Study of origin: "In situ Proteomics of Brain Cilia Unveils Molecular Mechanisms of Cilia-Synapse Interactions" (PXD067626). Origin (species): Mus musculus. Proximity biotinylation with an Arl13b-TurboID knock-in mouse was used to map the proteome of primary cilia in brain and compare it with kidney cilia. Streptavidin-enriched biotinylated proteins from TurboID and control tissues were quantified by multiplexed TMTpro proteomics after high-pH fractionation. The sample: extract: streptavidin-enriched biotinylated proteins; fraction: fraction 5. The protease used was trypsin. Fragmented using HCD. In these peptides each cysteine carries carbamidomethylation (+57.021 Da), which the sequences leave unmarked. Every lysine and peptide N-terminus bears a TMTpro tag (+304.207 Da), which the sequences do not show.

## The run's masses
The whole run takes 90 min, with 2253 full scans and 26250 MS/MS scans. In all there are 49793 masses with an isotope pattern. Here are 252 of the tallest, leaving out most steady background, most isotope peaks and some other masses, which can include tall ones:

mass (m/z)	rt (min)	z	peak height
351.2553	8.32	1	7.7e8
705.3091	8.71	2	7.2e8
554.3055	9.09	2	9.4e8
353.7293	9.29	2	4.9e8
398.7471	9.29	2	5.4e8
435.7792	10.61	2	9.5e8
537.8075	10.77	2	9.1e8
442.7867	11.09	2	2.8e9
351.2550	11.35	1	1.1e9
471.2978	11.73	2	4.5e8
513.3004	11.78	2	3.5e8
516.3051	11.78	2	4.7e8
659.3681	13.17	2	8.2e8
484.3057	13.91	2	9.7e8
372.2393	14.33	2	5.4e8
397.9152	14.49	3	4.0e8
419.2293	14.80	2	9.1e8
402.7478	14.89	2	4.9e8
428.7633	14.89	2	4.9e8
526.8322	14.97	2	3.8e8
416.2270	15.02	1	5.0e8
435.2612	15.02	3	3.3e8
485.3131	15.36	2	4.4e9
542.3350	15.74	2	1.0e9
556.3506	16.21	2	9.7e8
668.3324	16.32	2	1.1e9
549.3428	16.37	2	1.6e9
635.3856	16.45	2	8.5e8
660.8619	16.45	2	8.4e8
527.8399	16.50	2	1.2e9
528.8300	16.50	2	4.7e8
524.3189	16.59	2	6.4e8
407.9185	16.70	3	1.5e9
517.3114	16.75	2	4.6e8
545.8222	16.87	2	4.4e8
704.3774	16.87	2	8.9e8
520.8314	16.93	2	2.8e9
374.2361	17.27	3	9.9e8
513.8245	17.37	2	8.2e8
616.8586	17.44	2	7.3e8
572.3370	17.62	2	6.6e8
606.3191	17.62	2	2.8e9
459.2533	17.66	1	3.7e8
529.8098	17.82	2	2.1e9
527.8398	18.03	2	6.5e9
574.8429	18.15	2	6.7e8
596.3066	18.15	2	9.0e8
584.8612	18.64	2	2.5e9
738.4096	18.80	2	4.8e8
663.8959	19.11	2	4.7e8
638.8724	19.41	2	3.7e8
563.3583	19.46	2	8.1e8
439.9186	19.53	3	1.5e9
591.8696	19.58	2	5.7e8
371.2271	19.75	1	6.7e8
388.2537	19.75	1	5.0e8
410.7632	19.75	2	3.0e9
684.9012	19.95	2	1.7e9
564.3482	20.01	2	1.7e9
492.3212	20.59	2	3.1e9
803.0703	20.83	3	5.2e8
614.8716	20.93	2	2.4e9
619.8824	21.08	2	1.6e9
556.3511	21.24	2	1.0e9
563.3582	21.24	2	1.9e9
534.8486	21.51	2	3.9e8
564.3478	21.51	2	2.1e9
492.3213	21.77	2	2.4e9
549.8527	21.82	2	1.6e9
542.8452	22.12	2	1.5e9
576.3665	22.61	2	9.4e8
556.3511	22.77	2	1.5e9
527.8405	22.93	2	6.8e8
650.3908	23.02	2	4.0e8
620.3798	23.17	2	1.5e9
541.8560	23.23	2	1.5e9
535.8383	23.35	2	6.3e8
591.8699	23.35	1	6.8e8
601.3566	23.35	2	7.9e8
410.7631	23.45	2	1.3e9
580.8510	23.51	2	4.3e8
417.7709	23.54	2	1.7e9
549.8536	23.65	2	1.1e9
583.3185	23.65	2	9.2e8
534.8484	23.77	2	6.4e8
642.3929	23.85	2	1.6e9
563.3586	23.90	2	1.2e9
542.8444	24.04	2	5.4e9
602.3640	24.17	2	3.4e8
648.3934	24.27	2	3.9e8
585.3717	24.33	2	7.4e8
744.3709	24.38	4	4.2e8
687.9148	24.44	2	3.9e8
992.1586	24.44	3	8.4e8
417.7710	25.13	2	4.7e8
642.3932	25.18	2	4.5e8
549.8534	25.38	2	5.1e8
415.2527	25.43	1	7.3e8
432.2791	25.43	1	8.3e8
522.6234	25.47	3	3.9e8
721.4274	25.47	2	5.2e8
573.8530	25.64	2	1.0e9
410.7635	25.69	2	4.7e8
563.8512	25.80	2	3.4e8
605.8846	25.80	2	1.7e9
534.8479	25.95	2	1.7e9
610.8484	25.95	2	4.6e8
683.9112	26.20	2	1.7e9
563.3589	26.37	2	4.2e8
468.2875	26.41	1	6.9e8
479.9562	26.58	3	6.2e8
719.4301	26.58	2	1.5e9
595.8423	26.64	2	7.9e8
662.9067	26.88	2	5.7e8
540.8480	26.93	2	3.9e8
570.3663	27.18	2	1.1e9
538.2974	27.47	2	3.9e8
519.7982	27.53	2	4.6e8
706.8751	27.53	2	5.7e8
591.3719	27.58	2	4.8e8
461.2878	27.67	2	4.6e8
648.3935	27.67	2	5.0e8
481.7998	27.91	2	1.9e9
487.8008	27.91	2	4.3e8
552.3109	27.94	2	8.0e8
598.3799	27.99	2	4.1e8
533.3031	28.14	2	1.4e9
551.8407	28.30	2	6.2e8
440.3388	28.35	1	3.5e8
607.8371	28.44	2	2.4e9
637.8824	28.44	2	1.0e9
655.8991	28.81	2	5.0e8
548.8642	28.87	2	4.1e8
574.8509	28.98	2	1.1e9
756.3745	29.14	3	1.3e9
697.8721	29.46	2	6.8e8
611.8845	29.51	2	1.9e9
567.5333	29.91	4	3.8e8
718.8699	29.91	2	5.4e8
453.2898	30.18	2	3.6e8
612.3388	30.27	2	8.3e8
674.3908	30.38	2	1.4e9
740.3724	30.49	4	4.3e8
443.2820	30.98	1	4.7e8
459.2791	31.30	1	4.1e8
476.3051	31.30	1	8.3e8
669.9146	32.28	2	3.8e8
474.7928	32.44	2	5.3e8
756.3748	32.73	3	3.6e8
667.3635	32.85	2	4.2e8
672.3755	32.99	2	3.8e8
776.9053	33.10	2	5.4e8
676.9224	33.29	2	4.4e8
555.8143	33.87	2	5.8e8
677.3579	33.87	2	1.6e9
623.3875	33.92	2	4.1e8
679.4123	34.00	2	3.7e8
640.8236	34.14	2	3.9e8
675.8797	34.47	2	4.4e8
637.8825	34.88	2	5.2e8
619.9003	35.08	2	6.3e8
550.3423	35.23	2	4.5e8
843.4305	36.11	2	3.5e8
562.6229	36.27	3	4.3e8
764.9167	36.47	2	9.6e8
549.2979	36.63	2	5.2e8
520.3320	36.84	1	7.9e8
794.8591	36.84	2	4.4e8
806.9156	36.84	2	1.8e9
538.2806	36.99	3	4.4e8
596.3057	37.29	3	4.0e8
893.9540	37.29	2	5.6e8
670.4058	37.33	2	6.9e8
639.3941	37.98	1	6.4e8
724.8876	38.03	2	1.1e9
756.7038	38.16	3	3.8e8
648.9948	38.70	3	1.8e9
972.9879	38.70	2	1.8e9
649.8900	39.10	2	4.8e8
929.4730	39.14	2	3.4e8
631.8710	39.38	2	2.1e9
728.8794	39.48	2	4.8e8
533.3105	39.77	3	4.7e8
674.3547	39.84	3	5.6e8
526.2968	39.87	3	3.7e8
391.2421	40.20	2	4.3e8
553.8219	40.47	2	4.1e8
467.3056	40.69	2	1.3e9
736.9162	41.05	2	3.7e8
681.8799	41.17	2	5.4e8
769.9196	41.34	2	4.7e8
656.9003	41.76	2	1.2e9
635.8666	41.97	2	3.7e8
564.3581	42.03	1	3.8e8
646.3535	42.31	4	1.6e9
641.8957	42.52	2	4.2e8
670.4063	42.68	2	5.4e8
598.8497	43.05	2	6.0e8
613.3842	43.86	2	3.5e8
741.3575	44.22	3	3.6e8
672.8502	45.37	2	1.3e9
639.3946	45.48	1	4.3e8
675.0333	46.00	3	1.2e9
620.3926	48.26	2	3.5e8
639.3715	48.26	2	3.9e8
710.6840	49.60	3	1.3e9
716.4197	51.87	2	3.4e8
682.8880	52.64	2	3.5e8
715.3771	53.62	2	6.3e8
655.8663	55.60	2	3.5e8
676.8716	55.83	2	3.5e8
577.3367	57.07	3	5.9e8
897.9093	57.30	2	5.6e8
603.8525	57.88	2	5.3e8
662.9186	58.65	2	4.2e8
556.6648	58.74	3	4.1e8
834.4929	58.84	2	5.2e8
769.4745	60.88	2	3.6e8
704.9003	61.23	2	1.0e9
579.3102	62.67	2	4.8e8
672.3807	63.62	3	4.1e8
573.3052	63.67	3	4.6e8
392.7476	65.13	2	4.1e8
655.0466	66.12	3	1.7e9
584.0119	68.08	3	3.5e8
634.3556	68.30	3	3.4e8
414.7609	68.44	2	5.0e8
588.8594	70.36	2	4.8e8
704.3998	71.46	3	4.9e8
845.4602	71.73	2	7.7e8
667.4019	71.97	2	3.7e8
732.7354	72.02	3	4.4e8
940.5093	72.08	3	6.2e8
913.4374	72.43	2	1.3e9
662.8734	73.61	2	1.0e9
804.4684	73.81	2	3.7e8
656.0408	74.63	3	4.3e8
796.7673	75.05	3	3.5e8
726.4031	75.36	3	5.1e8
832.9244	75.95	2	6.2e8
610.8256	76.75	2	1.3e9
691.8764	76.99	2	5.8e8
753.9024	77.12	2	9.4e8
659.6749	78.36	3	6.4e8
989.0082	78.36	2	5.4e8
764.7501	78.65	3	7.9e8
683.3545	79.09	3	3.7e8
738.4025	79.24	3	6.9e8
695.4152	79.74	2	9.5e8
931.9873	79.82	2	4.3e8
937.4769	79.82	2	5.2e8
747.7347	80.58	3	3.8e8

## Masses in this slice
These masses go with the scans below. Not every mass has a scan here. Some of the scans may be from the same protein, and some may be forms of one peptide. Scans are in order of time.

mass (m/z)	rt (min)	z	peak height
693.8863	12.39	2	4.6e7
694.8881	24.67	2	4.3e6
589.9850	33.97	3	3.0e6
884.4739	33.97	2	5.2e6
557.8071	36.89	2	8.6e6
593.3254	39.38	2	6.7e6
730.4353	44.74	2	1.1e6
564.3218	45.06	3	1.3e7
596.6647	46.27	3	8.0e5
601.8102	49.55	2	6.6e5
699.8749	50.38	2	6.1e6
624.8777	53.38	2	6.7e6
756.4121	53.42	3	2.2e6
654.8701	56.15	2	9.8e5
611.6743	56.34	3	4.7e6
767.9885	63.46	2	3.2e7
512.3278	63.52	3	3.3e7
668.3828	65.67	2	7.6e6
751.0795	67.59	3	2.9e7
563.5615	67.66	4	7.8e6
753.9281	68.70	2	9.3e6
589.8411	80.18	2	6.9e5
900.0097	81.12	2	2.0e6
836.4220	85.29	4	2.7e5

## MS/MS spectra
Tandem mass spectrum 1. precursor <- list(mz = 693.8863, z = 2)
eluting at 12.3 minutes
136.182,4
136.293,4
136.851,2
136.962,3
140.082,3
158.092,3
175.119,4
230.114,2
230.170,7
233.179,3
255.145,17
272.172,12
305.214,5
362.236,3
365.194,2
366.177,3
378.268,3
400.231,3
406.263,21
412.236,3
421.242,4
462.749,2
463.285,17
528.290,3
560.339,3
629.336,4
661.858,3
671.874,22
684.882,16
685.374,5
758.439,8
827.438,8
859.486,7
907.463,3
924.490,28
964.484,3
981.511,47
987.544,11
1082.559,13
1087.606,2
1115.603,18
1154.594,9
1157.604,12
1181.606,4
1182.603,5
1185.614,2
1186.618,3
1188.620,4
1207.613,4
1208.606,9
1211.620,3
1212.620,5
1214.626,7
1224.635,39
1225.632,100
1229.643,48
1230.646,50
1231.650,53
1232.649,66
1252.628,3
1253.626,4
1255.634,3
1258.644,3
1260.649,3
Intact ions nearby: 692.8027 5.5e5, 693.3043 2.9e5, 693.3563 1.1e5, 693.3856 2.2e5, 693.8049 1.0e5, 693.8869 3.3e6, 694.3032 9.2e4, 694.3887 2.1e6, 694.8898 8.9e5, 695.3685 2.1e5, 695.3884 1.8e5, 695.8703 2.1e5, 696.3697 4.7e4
Likeliest peptide: no peptide assigned

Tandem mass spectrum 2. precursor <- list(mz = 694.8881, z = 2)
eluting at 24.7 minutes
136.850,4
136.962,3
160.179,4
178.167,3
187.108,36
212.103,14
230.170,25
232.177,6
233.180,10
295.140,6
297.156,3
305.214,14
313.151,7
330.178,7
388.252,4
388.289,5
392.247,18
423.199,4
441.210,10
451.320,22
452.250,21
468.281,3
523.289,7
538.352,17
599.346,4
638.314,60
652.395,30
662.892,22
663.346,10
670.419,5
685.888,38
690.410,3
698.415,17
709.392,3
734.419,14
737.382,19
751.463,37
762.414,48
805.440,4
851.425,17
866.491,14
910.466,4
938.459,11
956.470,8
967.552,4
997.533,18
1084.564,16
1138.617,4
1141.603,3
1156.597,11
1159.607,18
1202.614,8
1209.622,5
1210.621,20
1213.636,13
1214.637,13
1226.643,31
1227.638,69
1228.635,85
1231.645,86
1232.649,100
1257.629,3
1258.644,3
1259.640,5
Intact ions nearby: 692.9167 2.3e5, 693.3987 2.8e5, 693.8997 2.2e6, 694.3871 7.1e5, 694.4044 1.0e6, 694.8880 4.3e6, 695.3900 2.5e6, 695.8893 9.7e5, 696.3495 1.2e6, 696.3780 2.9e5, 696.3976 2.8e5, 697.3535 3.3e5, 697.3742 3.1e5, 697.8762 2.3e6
Likeliest peptide: SMDVNSK
Conf.: 0.99
Protein: Tyrosine-protein phosphatase non-receptor type substrate 1 (Sirpa, P97797)
Fragment ions:
m/z 451.320: y1
m/z 538.352: y2
m/z 652.395: y3
m/z 751.463: y4
m/z 866.491: y5
m/z 997.533: y6
m/z 392.247: b1
m/z 523.289: b2
m/z 638.314: b3
m/z 737.382: b4
m/z 851.425: b5
m/z 938.459: b6
m/z 709.392: a4
m/z 910.466: a6
m/z 685.888: p-H2O 2+
m/z 305.214: tag ion

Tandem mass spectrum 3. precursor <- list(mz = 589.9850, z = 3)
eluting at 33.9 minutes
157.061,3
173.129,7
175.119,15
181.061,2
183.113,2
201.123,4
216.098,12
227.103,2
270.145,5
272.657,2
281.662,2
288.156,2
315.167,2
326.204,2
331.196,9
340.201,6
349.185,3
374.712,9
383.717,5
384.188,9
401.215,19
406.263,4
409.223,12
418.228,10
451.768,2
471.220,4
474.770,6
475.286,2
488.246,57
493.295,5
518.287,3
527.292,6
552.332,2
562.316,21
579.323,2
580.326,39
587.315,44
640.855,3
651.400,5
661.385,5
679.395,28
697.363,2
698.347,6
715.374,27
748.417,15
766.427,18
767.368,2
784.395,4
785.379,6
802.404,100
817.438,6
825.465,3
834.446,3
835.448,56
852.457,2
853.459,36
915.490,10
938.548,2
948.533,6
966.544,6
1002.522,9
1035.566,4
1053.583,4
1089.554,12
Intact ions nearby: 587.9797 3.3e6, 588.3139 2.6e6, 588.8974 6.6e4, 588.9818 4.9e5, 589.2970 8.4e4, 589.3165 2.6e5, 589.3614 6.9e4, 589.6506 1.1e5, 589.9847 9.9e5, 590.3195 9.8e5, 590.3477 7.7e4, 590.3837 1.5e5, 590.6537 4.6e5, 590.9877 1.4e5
Likeliest peptide: TSSVSSISQVSPER
Conf.: 0.99
Protein: Phosphatidylinositol 4-kinase alpha (Pi4ka, E9Q3L2)
Fragment ions:
m/z 175.119: y1
m/z 401.215: y3
m/z 488.246: y4
m/z 587.315: y5
m/z 715.374: y6
m/z 802.404: y7
m/z 915.490: y8
m/z 1002.522: y9
m/z 1089.554: y10
m/z 406.263: b1
m/z 493.295: b2
m/z 580.326: b3
m/z 679.395: b4
m/z 766.427: b5
m/z 853.459: b6
m/z 966.544: b7
m/z 1053.583: b8
m/z 384.188: y3-NH3
m/z 471.220: y4-NH3
m/z 697.363: y6-H2O
m/z 698.347: y6-NH3
m/z 349.185: y6-H2O 2+
m/z 784.395: y7-H2O
m/z 785.379: y7-NH3
m/z 475.286: b2-H2O
m/z 562.316: b3-H2O
m/z 661.385: b4-H2O
m/z 748.417: b5-H2O
m/z 835.448: b6-H2O
m/z 948.533: b7-H2O
m/z 1035.566: b8-H2O
m/z 552.332: a3
m/z 651.400: a4
m/z 825.465: a6
m/z 938.548: a7
m/z 173.129: internal SI-CO
m/z 183.113: internal SI-H2O
m/z 201.123: internal SI
m/z 216.098: internal SQ
m/z 227.103: internal PE
m/z 270.145: internal SSI-H2O
m/z 288.156: internal SSI
m/z 315.167: internal SQV

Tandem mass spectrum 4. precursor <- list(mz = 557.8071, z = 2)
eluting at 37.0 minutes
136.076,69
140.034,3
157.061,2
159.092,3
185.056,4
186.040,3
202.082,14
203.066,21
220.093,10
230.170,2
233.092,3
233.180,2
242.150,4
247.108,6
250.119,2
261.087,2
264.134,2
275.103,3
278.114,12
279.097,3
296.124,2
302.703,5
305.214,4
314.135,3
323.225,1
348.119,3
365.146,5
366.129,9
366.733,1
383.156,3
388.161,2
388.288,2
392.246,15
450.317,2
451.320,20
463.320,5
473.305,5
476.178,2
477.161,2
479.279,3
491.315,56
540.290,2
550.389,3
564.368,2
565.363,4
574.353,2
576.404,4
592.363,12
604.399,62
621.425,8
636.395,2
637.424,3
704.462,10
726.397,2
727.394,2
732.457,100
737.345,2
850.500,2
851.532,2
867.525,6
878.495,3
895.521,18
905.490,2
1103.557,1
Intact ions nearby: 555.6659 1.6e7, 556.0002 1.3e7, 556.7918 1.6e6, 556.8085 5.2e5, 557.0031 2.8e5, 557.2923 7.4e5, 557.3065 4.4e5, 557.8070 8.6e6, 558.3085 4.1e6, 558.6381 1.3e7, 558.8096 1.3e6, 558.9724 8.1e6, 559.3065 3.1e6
Likeliest peptide: SVLQYNS
Conf.: 0.95
Protein: Phosphatidylinositol 4-kinase alpha (Pi4ka, E9Q3L2)
Fragment ions:
m/z 220.093: y2
m/z 383.156: y3
m/z 392.246: b1
m/z 491.315: b2
m/z 604.399: b3
m/z 732.457: b4
m/z 895.521: b5
m/z 202.082: y2-H2O
m/z 203.066: y2-NH3
m/z 365.146: y3-H2O
m/z 366.129: y3-NH3
m/z 473.305: b2-H2O
m/z 878.495: b5-NH3
m/z 463.320: a2
m/z 576.404: a3
m/z 704.462: a4
m/z 867.525: a5
m/z 242.150: internal LQ
m/z 250.119: internal YN-CO
m/z 278.114: internal YN
m/z 136.076: immonium Y
m/z 305.214: tag ion

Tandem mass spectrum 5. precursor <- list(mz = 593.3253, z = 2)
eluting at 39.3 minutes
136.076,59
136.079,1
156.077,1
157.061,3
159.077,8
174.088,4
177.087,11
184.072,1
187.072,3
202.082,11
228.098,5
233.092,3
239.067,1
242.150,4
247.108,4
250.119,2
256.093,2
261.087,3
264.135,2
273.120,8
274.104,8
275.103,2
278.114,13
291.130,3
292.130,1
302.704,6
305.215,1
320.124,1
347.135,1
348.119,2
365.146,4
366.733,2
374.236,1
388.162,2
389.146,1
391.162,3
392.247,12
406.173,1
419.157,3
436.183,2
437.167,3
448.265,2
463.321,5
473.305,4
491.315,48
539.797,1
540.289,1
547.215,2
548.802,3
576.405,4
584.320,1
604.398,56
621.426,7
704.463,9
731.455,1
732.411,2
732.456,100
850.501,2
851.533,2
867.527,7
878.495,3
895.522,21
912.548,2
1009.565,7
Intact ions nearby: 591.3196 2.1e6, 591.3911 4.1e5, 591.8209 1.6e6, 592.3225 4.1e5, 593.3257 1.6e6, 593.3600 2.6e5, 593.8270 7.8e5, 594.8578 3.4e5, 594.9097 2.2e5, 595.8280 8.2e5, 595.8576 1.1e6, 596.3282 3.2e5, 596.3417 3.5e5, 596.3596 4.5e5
Against scan 4, the neutral mass is about 71.04 Da heavier. Recurring here: that scan's b1, b2, b3, b4 and b5. Moved by the same mass: scan 4's y2 to 291.130 (y3 here).
Likeliest peptide: SVLQYNSA
Conf.: 0.99
Protein: Phosphatidylinositol 4-kinase alpha (Pi4ka, E9Q3L2)
Fragment ions:
m/z 177.087: y2
m/z 291.130: y3
m/z 392.247: b1
m/z 491.315: b2
m/z 604.398: b3
m/z 732.456: b4
m/z 895.522: b5
m/z 1009.565: b6
m/z 159.077: y2-H2O
m/z 273.120: y3-H2O
m/z 274.104: y3-NH3
m/z 436.183: y4-H2O
m/z 437.167: y4-NH3
m/z 473.305: b2-H2O
m/z 878.495: b5-NH3
m/z 463.321: a2
m/z 576.405: a3
m/z 704.463: a4
m/z 867.527: a5
m/z 584.320: p-H2O 2+
m/z 174.088: internal NS-CO
m/z 184.072: internal NS-H2O
m/z 202.082: internal NS
m/z 242.150: internal LQ
m/z 250.119: internal YN-CO
m/z 264.135: internal QY-CO
m/z 278.114: internal YN
m/z 292.130: internal QY
m/z 347.135: internal YNS-H2O
m/z 365.146: internal YNS
m/z 406.173: internal QYN
m/z 136.076: immonium Y
m/z 305.215: tag ion

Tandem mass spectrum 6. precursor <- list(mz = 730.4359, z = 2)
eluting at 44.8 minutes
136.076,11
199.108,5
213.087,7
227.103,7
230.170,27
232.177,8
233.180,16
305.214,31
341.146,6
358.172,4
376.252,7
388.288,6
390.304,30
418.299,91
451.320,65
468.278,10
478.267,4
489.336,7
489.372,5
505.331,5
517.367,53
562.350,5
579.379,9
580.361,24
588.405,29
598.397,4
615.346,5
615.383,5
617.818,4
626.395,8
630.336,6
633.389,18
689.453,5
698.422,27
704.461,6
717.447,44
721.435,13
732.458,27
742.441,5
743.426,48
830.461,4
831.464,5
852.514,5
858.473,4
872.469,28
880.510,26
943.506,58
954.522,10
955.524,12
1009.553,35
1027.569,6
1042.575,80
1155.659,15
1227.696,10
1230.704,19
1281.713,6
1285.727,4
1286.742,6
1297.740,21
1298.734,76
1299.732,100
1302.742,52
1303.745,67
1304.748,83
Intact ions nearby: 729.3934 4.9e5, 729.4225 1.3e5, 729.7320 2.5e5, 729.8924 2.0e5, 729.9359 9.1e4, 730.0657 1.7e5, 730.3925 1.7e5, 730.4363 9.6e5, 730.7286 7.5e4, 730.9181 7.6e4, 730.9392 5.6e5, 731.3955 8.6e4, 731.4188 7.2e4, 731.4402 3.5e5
Likeliest peptide: IVAEYEK
Conf.: 0.99
Protein: Transforming acidic coiled-coil-containing protein 1 (Tacc1, Q6Y685) (or a close relative)
Fragment ions:
m/z 451.320: y1
m/z 580.361: y2
m/z 743.426: y3
m/z 872.469: y4
m/z 943.506: y5
m/z 1042.575: y6
m/z 418.299: b1
m/z 517.367: b2
m/z 588.405: b3
m/z 717.447: b4
m/z 880.510: b5
m/z 1009.553: b6
m/z 562.350: y2-H2O
m/z 390.304: a1
m/z 489.372: a2
m/z 689.453: a4
m/z 852.514: a5
m/z 721.435: p-H2O 2+
m/z 136.076: immonium Y
m/z 305.214: tag ion
Apparently also in the isolation window: LSQVPENCPDYQK [z=3] - b2 505.331, y2 579.379, b3 633.389, b4 732.458, y3 742.441, y5 954.522

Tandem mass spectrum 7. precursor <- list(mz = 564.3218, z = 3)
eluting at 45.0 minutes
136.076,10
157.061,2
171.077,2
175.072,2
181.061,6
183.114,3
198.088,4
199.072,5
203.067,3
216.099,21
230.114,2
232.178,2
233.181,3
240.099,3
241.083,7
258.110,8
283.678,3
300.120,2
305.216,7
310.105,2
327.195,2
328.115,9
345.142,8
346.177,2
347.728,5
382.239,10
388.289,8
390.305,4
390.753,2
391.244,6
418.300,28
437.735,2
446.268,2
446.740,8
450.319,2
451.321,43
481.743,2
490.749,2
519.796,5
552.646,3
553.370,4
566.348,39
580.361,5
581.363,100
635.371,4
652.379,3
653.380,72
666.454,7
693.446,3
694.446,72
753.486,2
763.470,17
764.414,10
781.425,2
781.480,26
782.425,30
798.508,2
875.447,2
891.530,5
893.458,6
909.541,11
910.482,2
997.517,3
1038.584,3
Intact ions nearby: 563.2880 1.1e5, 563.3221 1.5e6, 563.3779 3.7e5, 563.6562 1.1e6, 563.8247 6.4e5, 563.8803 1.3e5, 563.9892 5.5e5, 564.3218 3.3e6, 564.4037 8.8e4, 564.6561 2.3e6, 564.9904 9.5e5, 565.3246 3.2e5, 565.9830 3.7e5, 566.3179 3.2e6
Likeliest peptide: LYISQESDK
Conf.: 0.99
Protein: Phosphatidylinositol 4-kinase alpha (Pi4ka, E9Q3L2)
Fragment ions:
m/z 451.321: y1
m/z 566.348: y2
m/z 283.678: y2 2+
m/z 653.380: y3
m/z 327.195: y3 2+
m/z 782.425: y4
m/z 910.482: y5
m/z 997.517: y6
m/z 418.300: b1
m/z 581.363: b2
m/z 694.446: b3
m/z 781.480: b4
m/z 909.541: b5
m/z 1038.584: b6
m/z 635.371: y3-H2O
m/z 764.414: y4-H2O
m/z 893.458: y5-NH3
m/z 446.740: y5-H2O 2+
m/z 490.749: y6-NH3 2+
m/z 763.470: b4-H2O
m/z 891.530: b5-H2O
m/z 390.305: a1
m/z 553.370: a2
m/z 666.454: a3
m/z 753.486: a4
m/z 175.072: internal SD-CO
m/z 198.088: internal SQ-H2O
m/z 203.067: internal SD
m/z 216.099: internal SQ
m/z 230.114: internal QE-CO
m/z 240.099: internal QE-H2O
m/z 258.110: internal QE
m/z 345.142: internal SQE
m/z 136.076: immonium Y
m/z 305.216: tag ion

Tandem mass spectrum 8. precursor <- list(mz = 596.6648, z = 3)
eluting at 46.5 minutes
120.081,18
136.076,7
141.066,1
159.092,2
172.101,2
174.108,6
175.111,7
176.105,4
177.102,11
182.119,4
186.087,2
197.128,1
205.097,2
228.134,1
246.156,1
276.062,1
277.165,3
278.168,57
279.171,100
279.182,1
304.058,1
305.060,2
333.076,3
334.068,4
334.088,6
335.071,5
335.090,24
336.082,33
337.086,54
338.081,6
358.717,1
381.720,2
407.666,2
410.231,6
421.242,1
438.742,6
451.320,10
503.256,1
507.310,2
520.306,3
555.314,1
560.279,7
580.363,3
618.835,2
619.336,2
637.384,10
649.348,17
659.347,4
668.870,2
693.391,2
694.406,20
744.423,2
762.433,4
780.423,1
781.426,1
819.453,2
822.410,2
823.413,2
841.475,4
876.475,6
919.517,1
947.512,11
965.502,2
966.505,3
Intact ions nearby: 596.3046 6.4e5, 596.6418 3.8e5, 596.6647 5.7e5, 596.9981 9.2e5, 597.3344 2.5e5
Likeliest peptide: SGAEIGGAFGGEK
Conf.: 0.99
Protein: Alpha-aminoadipic semialdehyde dehydrogenase (Aldh7a1, Q9DBF1)
Fragment ions:
m/z 451.320: y1
m/z 580.363: y2
m/z 637.384: y3
m/z 694.406: y4
m/z 841.475: y5
m/z 421.242: y5 2+
m/z 520.306: b3
m/z 649.348: b4
m/z 762.433: b5
m/z 819.453: b6
m/z 876.475: b7
m/z 947.512: b8
m/z 744.423: b5-H2O
m/z 919.517: a8
m/z 186.087: internal GGA
m/z 228.134: internal IGG
m/z 120.081: immonium F

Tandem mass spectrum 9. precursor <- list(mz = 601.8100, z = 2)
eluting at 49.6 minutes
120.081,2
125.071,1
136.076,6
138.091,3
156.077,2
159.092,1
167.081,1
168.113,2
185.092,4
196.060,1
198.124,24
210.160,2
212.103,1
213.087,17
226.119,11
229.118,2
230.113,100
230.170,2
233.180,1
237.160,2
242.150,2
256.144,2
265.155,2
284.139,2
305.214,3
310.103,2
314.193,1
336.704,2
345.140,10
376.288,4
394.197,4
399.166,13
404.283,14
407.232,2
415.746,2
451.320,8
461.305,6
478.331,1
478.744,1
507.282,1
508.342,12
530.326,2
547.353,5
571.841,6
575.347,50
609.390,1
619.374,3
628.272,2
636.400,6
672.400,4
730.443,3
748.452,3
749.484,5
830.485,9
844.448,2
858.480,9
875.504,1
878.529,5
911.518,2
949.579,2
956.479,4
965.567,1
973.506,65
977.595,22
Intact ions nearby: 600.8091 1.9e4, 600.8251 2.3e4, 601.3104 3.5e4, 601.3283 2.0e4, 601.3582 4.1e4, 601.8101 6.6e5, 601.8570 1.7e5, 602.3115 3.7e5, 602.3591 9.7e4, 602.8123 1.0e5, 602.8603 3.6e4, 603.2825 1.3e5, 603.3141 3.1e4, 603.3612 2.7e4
Likeliest peptide: VGNPWDPN
Conf.: 0.99
Protein: Alpha-aminoadipic semialdehyde dehydrogenase (Aldh7a1, Q9DBF1)
Fragment ions:
m/z 230.113: y2
m/z 345.140: y3
m/z 628.272: y5
m/z 404.283: b1
m/z 461.305: b2
m/z 575.347: b3
m/z 672.400: b4
m/z 858.480: b5
m/z 973.506: b6
m/z 212.103: y2-H2O
m/z 213.087: y2-NH3
m/z 956.479: b6-NH3
m/z 376.288: a1
m/z 547.353: a3
m/z 830.485: a5
m/z 256.144: internal PW-CO
m/z 284.139: internal PW
m/z 399.166: internal PWD
m/z 159.092: immonium W
m/z 305.214: tag ion

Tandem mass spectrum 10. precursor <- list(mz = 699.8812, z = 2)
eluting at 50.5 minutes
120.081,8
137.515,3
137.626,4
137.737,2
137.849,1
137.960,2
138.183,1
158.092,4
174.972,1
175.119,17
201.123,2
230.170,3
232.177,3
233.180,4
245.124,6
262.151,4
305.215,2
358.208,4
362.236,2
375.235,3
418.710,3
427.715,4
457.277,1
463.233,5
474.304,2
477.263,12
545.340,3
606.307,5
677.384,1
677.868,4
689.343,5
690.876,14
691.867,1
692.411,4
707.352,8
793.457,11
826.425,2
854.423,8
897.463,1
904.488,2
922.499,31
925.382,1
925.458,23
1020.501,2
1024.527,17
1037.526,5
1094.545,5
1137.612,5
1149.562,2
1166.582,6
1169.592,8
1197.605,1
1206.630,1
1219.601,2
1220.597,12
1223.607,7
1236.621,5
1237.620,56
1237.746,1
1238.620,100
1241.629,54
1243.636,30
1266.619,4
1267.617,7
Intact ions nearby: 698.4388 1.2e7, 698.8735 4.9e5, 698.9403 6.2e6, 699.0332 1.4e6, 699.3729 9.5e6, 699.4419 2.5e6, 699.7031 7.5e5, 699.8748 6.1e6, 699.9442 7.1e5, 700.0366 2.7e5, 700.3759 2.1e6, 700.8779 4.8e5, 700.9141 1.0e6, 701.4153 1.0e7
Likeliest peptide: GDETFAVLSR
Conf.: 0.99
Protein: 5'-nucleotidase domain containing 2 (Nt5dc2, A0A2I3BR81)
Fragment ions:
m/z 175.119: y1
m/z 262.151: y2
m/z 375.235: y3
m/z 474.304: y4
m/z 545.340: y5
m/z 692.411: y6
m/z 793.457: y7
m/z 922.499: y8
m/z 1037.526: y9
m/z 362.236: b1
m/z 477.263: b2
m/z 606.307: b3
m/z 707.352: b4
m/z 854.423: b5
m/z 925.458: b6
m/z 1024.527: b7
m/z 1137.612: b8
m/z 158.092: y1-NH3
m/z 245.124: y2-NH3
m/z 358.208: y3-NH3
m/z 457.277: y4-NH3
m/z 904.488: y8-H2O
m/z 1020.501: y9-NH3
m/z 689.343: b4-H2O
m/z 1206.630: b9-H2O
m/z 826.425: a5
m/z 897.463: a6
m/z 690.876: p-H2O 2+
m/z 120.081: immonium F
m/z 305.215: tag ion

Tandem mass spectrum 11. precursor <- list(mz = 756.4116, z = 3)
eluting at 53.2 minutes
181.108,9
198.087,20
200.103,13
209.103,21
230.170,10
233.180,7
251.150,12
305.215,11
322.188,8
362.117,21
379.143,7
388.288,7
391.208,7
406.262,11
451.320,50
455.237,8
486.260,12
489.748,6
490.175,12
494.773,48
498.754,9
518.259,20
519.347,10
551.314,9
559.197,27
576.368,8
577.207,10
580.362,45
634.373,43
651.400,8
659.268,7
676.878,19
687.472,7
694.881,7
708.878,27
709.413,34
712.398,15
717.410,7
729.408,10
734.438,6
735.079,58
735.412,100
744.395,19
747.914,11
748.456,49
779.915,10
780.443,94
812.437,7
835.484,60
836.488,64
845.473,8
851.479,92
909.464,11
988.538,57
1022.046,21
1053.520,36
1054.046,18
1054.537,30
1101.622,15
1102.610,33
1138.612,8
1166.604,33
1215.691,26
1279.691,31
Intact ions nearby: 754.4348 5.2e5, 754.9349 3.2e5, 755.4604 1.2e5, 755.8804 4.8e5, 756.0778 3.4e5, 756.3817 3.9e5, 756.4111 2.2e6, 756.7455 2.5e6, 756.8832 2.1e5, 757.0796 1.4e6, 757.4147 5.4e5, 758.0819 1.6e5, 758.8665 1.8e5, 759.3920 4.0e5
Likeliest peptide: TLDM(+15.99)QSGIIHAAEEK
Conf.: 0.99
Protein: 26S proteasome non-ATPase regulatory subunit 11 (Psmd11, Q8BG32)
Fragment ions:
m/z 451.320: y1
m/z 580.362: y2
m/z 780.443: y4
m/z 851.479: y5
m/z 988.538: y6
m/z 494.773: y6 2+
m/z 1101.622: y7
m/z 551.314: y7 2+
m/z 406.262: b1
m/z 519.347: b2
m/z 634.373: b3
m/z 909.464: b5
m/z 1053.520: b7
m/z 1166.604: b8
m/z 1279.691: b9
m/z 708.878: b10 2+
m/z 744.395: b11 2+
m/z 779.915: b12 2+
m/z 486.260: y6-NH3 2+
m/z 717.410: b4-CH4SO
m/z 845.473: b5-CH4SO
m/z 1102.610: b8-CH4SO
m/z 1215.691: b9-CH4SO
m/z 1138.612: a8
m/z 735.079: p-CH4SO 3+
m/z 181.108: internal HA-CO
m/z 209.103: internal HA
m/z 251.150: internal IH
m/z 322.188: internal IHA
m/z 305.215: tag ion
m/z 735.412: p-CH4SO 3+ 13C

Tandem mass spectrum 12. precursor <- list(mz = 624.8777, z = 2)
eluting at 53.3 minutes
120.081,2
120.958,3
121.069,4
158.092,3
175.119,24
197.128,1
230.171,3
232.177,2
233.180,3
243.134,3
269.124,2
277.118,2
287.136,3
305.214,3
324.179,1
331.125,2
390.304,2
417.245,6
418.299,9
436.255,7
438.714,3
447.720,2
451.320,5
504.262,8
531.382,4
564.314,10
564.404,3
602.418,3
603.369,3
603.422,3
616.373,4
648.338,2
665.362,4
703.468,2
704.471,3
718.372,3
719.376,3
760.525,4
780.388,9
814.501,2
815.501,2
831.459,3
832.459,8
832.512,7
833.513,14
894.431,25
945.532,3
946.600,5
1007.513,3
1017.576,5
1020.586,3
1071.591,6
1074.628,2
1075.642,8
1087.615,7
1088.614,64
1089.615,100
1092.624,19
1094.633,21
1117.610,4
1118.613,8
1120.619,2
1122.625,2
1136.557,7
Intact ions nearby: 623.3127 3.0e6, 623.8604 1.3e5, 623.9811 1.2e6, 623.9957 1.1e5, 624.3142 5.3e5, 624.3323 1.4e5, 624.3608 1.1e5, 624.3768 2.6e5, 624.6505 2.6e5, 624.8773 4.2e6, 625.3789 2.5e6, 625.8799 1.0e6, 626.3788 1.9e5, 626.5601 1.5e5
Likeliest peptide: LLATEIER
Conf.: 0.99
Protein: Phosphatidylinositol 4-kinase alpha (Pi4ka, E9Q3L2)
Fragment ions:
m/z 175.119: y1
m/z 417.245: y3
m/z 718.372: y6
m/z 831.459: y7
m/z 418.299: b1
m/z 531.382: b2
m/z 602.418: b3
m/z 703.468: b4
m/z 832.512: b5
m/z 1074.628: b7
m/z 158.092: y1-NH3
m/z 287.136: y2-NH3
m/z 814.501: b5-H2O
m/z 390.304: a1
m/z 305.214: tag ion

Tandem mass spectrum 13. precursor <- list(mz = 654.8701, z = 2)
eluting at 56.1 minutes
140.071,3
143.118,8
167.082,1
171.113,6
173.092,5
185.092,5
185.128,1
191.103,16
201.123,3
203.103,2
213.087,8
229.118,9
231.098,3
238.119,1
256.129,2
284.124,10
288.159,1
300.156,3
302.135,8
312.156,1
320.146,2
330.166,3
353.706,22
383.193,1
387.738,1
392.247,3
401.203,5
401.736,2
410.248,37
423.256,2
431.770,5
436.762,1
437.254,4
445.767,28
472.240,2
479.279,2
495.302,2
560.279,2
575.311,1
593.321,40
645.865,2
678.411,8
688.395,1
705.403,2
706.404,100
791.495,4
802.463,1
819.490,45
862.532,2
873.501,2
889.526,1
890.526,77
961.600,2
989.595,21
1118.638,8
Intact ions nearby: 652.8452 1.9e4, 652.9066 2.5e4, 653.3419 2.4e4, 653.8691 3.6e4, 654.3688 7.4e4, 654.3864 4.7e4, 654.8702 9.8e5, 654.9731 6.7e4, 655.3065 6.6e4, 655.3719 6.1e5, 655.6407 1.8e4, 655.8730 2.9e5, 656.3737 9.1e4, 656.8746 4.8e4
Likeliest peptide: SSNLLAVETA
Conf.: 0.99
Protein: ADP-ribosylation factor-like protein 6-interacting protein 1 (Arl6ip1, Q9JKW0)
Fragment ions:
m/z 191.103: y2
m/z 320.146: y3
m/z 392.247: b1
m/z 479.279: b2
m/z 593.321: b3
m/z 706.404: b4
m/z 819.490: b5
m/z 890.526: b6
m/z 989.595: b7
m/z 1118.638: b8
m/z 173.092: y2-H2O
m/z 302.135: y3-H2O
m/z 401.203: y4-H2O
m/z 472.240: y5-H2O
m/z 575.311: b3-H2O
m/z 688.395: b4-H2O
m/z 802.463: b5-NH3
m/z 873.501: b6-NH3
m/z 678.411: a4
m/z 791.495: a5
m/z 862.532: a6
m/z 961.600: a7
m/z 645.865: p-H2O 2+
m/z 143.118: internal AV-CO
m/z 171.113: internal AV
m/z 185.128: internal LA
m/z 201.123: internal VE-CO
m/z 203.103: internal ET-CO
m/z 213.087: internal ET-H2O
m/z 229.118: internal VE
m/z 231.098: internal ET
m/z 300.156: internal AVE
m/z 312.156: internal VET-H2O
m/z 330.166: internal VET

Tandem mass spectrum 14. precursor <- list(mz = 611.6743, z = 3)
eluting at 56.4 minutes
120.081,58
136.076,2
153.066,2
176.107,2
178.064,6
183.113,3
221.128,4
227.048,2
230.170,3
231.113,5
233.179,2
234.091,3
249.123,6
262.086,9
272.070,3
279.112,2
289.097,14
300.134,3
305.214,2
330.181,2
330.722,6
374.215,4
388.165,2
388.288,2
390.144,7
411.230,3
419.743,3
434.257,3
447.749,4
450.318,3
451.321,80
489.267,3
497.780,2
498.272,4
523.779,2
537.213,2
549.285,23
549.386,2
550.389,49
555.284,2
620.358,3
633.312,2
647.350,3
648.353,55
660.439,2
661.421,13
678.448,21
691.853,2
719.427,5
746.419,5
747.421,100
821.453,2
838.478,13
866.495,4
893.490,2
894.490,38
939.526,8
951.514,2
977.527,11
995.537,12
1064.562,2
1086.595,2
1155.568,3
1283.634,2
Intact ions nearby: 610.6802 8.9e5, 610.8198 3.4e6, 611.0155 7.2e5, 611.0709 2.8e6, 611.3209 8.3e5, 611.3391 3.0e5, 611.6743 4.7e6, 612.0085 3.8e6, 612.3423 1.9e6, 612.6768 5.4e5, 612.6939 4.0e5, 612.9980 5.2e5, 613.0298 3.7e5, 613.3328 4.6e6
Likeliest peptide: EDVVFTCQVK
Conf.: 0.99
Protein: Tyrosine-protein phosphatase non-receptor type substrate 1 (Sirpa, P97797)
Fragment ions:
m/z 451.321: y1
m/z 550.389: y2
m/z 678.448: y3
m/z 838.478: y4
m/z 419.743: y4 2+
m/z 939.526: y5
m/z 1086.595: y6
m/z 434.257: b1
m/z 549.285: b2
m/z 648.353: b3
m/z 747.421: b4
m/z 894.490: b5
m/z 995.537: b6
m/z 1155.568: b7
m/z 1283.634: b8
m/z 660.439: y3-H2O
m/z 661.421: y3-NH3
m/z 821.453: y4-NH3
m/z 411.230: y4-NH3 2+
m/z 977.527: b6-H2O
m/z 620.358: a3
m/z 719.427: a4
m/z 866.495: a5
m/z 221.128: internal FT-CO
m/z 231.113: internal FT-H2O
m/z 234.091: internal TC-CO
m/z 249.123: internal FT
m/z 262.086: internal TC
m/z 289.097: internal CQ
m/z 388.165: internal CQV
m/z 390.144: internal TCQ
m/z 537.213: internal FTCQ
m/z 120.081: immonium F
m/z 305.214: tag ion

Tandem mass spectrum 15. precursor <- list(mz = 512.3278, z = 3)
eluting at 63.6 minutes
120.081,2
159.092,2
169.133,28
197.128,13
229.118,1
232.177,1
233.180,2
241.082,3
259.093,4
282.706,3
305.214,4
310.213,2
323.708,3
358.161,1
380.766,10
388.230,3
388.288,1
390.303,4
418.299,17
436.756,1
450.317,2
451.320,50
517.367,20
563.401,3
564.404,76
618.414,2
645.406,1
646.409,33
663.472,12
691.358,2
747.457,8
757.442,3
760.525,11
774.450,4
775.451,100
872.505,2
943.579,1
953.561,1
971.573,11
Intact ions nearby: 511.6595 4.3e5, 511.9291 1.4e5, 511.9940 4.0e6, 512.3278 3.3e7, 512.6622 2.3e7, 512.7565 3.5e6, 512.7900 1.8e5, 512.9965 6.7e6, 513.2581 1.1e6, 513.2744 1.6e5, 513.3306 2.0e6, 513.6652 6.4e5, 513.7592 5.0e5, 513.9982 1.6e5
Likeliest peptide: IVEEPVLK
Conf.: 0.99
Protein: Phosphatidylinositol 4-kinase alpha (Pi4ka, E9Q3L2)
Fragment ions:
m/z 451.320: y1
m/z 564.404: y2
m/z 282.706: y2 2+
m/z 663.472: y3
m/z 760.525: y4
m/z 380.766: y4 2+
m/z 418.299: b1
m/z 517.367: b2
m/z 646.409: b3
m/z 775.451: b4
m/z 872.505: b5
m/z 971.573: b6
m/z 757.442: b4-H2O
m/z 953.561: b6-H2O
m/z 390.303: a1
m/z 618.414: a3
m/z 747.457: a4
m/z 943.579: a6
m/z 169.133: internal PV-CO
m/z 197.128: internal PV
m/z 229.118: internal VE
m/z 241.082: internal EE-H2O
m/z 259.093: internal EE
m/z 310.213: internal PVL
m/z 358.161: internal VEE
m/z 305.214: tag ion

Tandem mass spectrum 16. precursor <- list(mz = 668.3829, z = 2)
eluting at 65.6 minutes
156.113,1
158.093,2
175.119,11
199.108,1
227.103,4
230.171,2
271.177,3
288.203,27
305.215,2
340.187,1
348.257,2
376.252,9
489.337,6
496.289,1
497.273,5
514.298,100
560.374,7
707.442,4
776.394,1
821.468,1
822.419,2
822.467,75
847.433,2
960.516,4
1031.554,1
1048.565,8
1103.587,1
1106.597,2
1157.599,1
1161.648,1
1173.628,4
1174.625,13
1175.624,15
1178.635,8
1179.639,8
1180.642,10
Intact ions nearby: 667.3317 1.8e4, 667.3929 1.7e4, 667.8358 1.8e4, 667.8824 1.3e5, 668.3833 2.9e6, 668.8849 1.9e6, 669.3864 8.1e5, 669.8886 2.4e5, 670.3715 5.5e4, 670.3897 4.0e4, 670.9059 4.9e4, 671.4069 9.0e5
Likeliest peptide: ALAFDPELR
Conf.: 0.99
Protein: Lethal(2) giant larvae protein homolog 1 (Llgl1, Q80Y17)
Fragment ions:
m/z 175.119: y1
m/z 288.203: y2
m/z 514.298: y4
m/z 776.394: y6
m/z 847.433: y7
m/z 960.516: y8
m/z 376.252: b1
m/z 489.337: b2
m/z 560.374: b3
m/z 707.442: b4
m/z 822.467: b5
m/z 1048.565: b7
m/z 1161.648: b8
m/z 158.093: y1-NH3
m/z 271.177: y2-NH3
m/z 496.289: y4-H2O
m/z 497.273: y4-NH3
m/z 348.257: a1
m/z 199.108: internal PE-CO
m/z 227.103: internal PE
m/z 340.187: internal PEL
m/z 305.215: tag ion

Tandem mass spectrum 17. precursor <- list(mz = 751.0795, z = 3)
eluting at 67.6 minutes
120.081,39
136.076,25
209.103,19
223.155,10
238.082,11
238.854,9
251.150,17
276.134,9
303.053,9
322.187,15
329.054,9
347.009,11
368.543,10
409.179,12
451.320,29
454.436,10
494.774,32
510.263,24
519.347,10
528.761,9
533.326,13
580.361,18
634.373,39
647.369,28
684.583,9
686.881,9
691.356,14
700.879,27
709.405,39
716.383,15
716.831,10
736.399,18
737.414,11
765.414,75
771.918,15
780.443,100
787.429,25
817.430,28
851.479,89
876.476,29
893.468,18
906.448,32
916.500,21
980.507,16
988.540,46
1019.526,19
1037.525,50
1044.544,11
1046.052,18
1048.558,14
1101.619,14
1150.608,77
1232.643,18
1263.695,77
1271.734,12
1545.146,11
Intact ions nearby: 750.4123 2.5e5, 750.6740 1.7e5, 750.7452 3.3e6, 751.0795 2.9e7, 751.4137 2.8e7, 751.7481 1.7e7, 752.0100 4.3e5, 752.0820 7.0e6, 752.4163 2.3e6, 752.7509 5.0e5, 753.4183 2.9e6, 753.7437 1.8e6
Relative to scan 11, this peptide measures about 16.00 Da lighter. Recurring here: that scan's b3, y1, y2, y4, y5, y6, y6 2+ and y7. Shifted by that mass, divided by the ion's charge: that scan's b5 to 893.468, b7 to 1037.525, b8 to 1150.608, b9 to 1263.695, b10 2+ to 700.879.
Likeliest peptide: TLDMQSGIIHAAEEK
Conf.: 0.99
Protein: 26S proteasome non-ATPase regulatory subunit 11 (Psmd11, Q8BG32)
Fragment ions:
m/z 451.320: y1
m/z 580.361: y2
m/z 709.405: y3
m/z 780.443: y4
m/z 851.479: y5
m/z 988.540: y6
m/z 494.774: y6 2+
m/z 1101.619: y7
m/z 1271.734: y9
m/z 519.347: b2
m/z 634.373: b3
m/z 765.414: b4
m/z 893.468: b5
m/z 980.507: b6
m/z 1037.525: b7
m/z 1150.608: b8
m/z 1263.695: b9
m/z 700.879: b10 2+
m/z 736.399: b11 2+
m/z 771.918: b12 2+
m/z 737.414: a4
m/z 209.103: internal HA
m/z 223.155: internal IH-CO
m/z 251.150: internal IH
m/z 322.187: internal IHA

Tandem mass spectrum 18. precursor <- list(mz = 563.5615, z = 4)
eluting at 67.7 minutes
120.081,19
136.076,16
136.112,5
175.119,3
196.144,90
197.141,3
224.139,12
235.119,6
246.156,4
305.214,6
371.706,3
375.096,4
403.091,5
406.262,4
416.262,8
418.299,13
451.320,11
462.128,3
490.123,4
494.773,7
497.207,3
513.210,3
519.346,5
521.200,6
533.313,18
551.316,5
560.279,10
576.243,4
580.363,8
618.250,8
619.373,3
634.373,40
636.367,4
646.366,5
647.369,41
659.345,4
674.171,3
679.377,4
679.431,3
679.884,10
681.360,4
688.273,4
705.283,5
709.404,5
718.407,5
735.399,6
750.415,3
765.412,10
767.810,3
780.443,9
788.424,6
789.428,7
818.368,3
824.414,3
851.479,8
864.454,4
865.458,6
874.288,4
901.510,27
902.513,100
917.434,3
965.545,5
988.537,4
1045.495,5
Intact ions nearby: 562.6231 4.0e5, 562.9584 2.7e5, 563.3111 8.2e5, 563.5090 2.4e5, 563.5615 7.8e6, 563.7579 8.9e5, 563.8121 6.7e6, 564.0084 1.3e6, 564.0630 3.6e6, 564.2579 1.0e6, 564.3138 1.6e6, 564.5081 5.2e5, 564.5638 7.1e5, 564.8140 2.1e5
Same neutral mass as scan 17, at another charge and at about the same time. Recurring here: scan 17's b4, y1, y2, y3, y4, y5, y6 and y6 2+.
Likeliest peptide: TLDMQSGIIHAAEEK
Conf.: 0.99
Protein: 26S proteasome non-ATPase regulatory subunit 11 (Psmd11, Q8BG32)
Fragment ions:
m/z 451.320: y1
m/z 580.363: y2
m/z 709.404: y3
m/z 780.443: y4
m/z 851.479: y5
m/z 988.537: y6
m/z 494.773: y6 2+
m/z 551.316: y7 2+
m/z 636.367: y9 2+
m/z 679.884: y10 2+
m/z 406.262: b1
m/z 519.346: b2
m/z 634.373: b3
m/z 765.412: b4
m/z 735.399: y11-NH3 2+
m/z 305.214: tag ion

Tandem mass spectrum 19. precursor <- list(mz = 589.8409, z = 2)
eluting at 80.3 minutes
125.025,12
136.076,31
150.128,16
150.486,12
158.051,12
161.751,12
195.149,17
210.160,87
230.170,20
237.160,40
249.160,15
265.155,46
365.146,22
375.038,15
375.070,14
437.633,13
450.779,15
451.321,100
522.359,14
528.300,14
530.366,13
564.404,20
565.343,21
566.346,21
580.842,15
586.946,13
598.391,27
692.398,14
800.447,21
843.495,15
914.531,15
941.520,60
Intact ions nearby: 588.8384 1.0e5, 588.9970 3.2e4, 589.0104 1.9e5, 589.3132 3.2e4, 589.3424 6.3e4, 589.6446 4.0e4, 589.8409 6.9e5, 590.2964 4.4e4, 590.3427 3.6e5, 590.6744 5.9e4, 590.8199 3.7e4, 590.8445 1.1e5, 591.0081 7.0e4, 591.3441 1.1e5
Likeliest peptide: not identified

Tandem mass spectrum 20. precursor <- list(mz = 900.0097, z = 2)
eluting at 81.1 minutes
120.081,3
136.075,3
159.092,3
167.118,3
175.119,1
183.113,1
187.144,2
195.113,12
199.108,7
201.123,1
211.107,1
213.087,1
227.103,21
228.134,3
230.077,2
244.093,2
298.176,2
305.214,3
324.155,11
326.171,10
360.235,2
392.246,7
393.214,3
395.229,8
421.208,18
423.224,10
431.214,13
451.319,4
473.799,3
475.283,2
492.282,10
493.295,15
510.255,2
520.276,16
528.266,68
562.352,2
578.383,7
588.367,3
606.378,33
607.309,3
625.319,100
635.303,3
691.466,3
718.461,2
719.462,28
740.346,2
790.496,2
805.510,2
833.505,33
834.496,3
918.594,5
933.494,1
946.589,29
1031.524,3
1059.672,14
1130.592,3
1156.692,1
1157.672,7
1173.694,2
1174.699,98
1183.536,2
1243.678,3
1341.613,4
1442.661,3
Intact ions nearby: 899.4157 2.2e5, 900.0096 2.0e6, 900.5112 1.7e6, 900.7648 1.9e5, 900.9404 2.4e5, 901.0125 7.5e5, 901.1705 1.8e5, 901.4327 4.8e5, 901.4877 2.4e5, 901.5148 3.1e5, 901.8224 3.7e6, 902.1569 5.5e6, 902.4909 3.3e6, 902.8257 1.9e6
Likeliest peptide: STIINLLDPPPEVS
Conf.: 0.99
Protein: Phosphatidylinositol 4-kinase alpha (Pi4ka, E9Q3L2)
Fragment ions:
m/z 431.214: y4
m/z 528.266: y5
m/z 625.319: y6
m/z 740.346: y7
m/z 392.246: b1
m/z 493.295: b2
m/z 606.378: b3
m/z 719.462: b4
m/z 833.505: b5
m/z 946.589: b6
m/z 1059.672: b7
m/z 1174.699: b8
m/z 510.255: y5-H2O
m/z 607.309: y6-H2O
m/z 475.283: b2-H2O
m/z 588.367: b3-H2O
m/z 1156.692: b8-H2O
m/z 1157.672: b8-NH3
m/z 578.383: a3
m/z 691.466: a4
m/z 805.510: a5
m/z 918.594: a6
m/z 167.118: internal PP-CO
m/z 195.113: internal PP
m/z 199.108: internal PE-CO
m/z 213.087: internal DP
m/z 227.103: internal PE
m/z 228.134: internal IN
m/z 324.155: internal PPE
m/z 326.171: internal LDP
m/z 421.208: internal PPPE
m/z 423.224: internal LDPP
m/z 520.276: internal PPPEV
m/z 305.214: tag ion

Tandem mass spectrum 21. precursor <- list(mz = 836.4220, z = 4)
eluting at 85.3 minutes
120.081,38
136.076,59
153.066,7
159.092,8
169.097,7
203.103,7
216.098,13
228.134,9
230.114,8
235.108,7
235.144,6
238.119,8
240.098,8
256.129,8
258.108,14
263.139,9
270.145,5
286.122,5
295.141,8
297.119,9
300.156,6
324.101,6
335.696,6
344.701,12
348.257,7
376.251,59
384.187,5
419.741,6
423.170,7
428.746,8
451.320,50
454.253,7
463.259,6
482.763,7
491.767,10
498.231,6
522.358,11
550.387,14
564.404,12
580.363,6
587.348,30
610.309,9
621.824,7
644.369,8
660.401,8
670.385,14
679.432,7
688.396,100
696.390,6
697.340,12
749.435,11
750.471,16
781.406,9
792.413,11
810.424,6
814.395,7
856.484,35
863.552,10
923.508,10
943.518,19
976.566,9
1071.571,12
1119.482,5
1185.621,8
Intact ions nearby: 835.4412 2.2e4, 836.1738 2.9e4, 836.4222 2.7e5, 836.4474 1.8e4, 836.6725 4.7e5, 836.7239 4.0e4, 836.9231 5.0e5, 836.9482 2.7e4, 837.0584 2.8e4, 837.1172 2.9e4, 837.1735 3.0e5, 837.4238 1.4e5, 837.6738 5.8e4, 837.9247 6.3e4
Likeliest peptide: unidentified

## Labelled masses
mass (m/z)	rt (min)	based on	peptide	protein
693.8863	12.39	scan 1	unknown	-
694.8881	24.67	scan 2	SMDVNSK	Sirpa
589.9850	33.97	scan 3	TSSVSSISQVSPER	Pi4ka
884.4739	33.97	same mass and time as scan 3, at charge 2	TSSVSSISQVSPER	Pi4ka
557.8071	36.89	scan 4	SVLQYNS	Pi4ka
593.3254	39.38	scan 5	SVLQYNSA	Pi4ka
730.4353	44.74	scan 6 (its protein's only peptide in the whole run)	IVAEYEK	Tacc1 (or a close relative) (rests on one peptide)
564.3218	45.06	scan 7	LYISQESDK	Pi4ka
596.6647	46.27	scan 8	SGAEIGGAFGGEK	Aldh7a1
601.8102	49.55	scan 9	VGNPWDPN	Aldh7a1
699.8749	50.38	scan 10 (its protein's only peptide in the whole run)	GDETFAVLSR	Nt5dc2 (rests on one peptide)
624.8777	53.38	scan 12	LLATEIER	Pi4ka
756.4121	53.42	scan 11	TLDM(+15.99)QSGIIHAAEEK	Psmd11
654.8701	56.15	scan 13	SSNLLAVETA	Arl6ip1
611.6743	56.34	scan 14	EDVVFTCQVK	Sirpa
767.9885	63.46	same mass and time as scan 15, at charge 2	IVEEPVLK	Pi4ka
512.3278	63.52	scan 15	IVEEPVLK	Pi4ka
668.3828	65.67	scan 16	ALAFDPELR	Llgl1
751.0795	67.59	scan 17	TLDMQSGIIHAAEEK	Psmd11
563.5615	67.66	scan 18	TLDMQSGIIHAAEEK	Psmd11
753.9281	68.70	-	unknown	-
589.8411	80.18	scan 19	unknown	-
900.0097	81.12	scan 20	STIINLLDPPPEVS	Pi4ka
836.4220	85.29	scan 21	unknown	-

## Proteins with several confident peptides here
- Scans 2 and 14: 2 peptides of Tyrosine-protein phosphatase non-receptor type substrate 1 (Sirpa, P97797). These scans cover residues 220-226 and 326-335 of its 513 residues.
- Scans 3, 4, 5, 7, 12, 15 and 20: 7 peptides of Phosphatidylinositol 4-kinase alpha (Pi4ka, E9Q3L2). These scans cover residues 258-271, 342-349, 602-610, 846-853, 869-882 and 1498-1505 of its 2105 residues.
- Scans 8 and 9: 2 peptides of Alpha-aminoadipic semialdehyde dehydrogenase (Aldh7a1, Q9DBF1). These scans cover residues 359-366 and 488-500 of its 539 residues.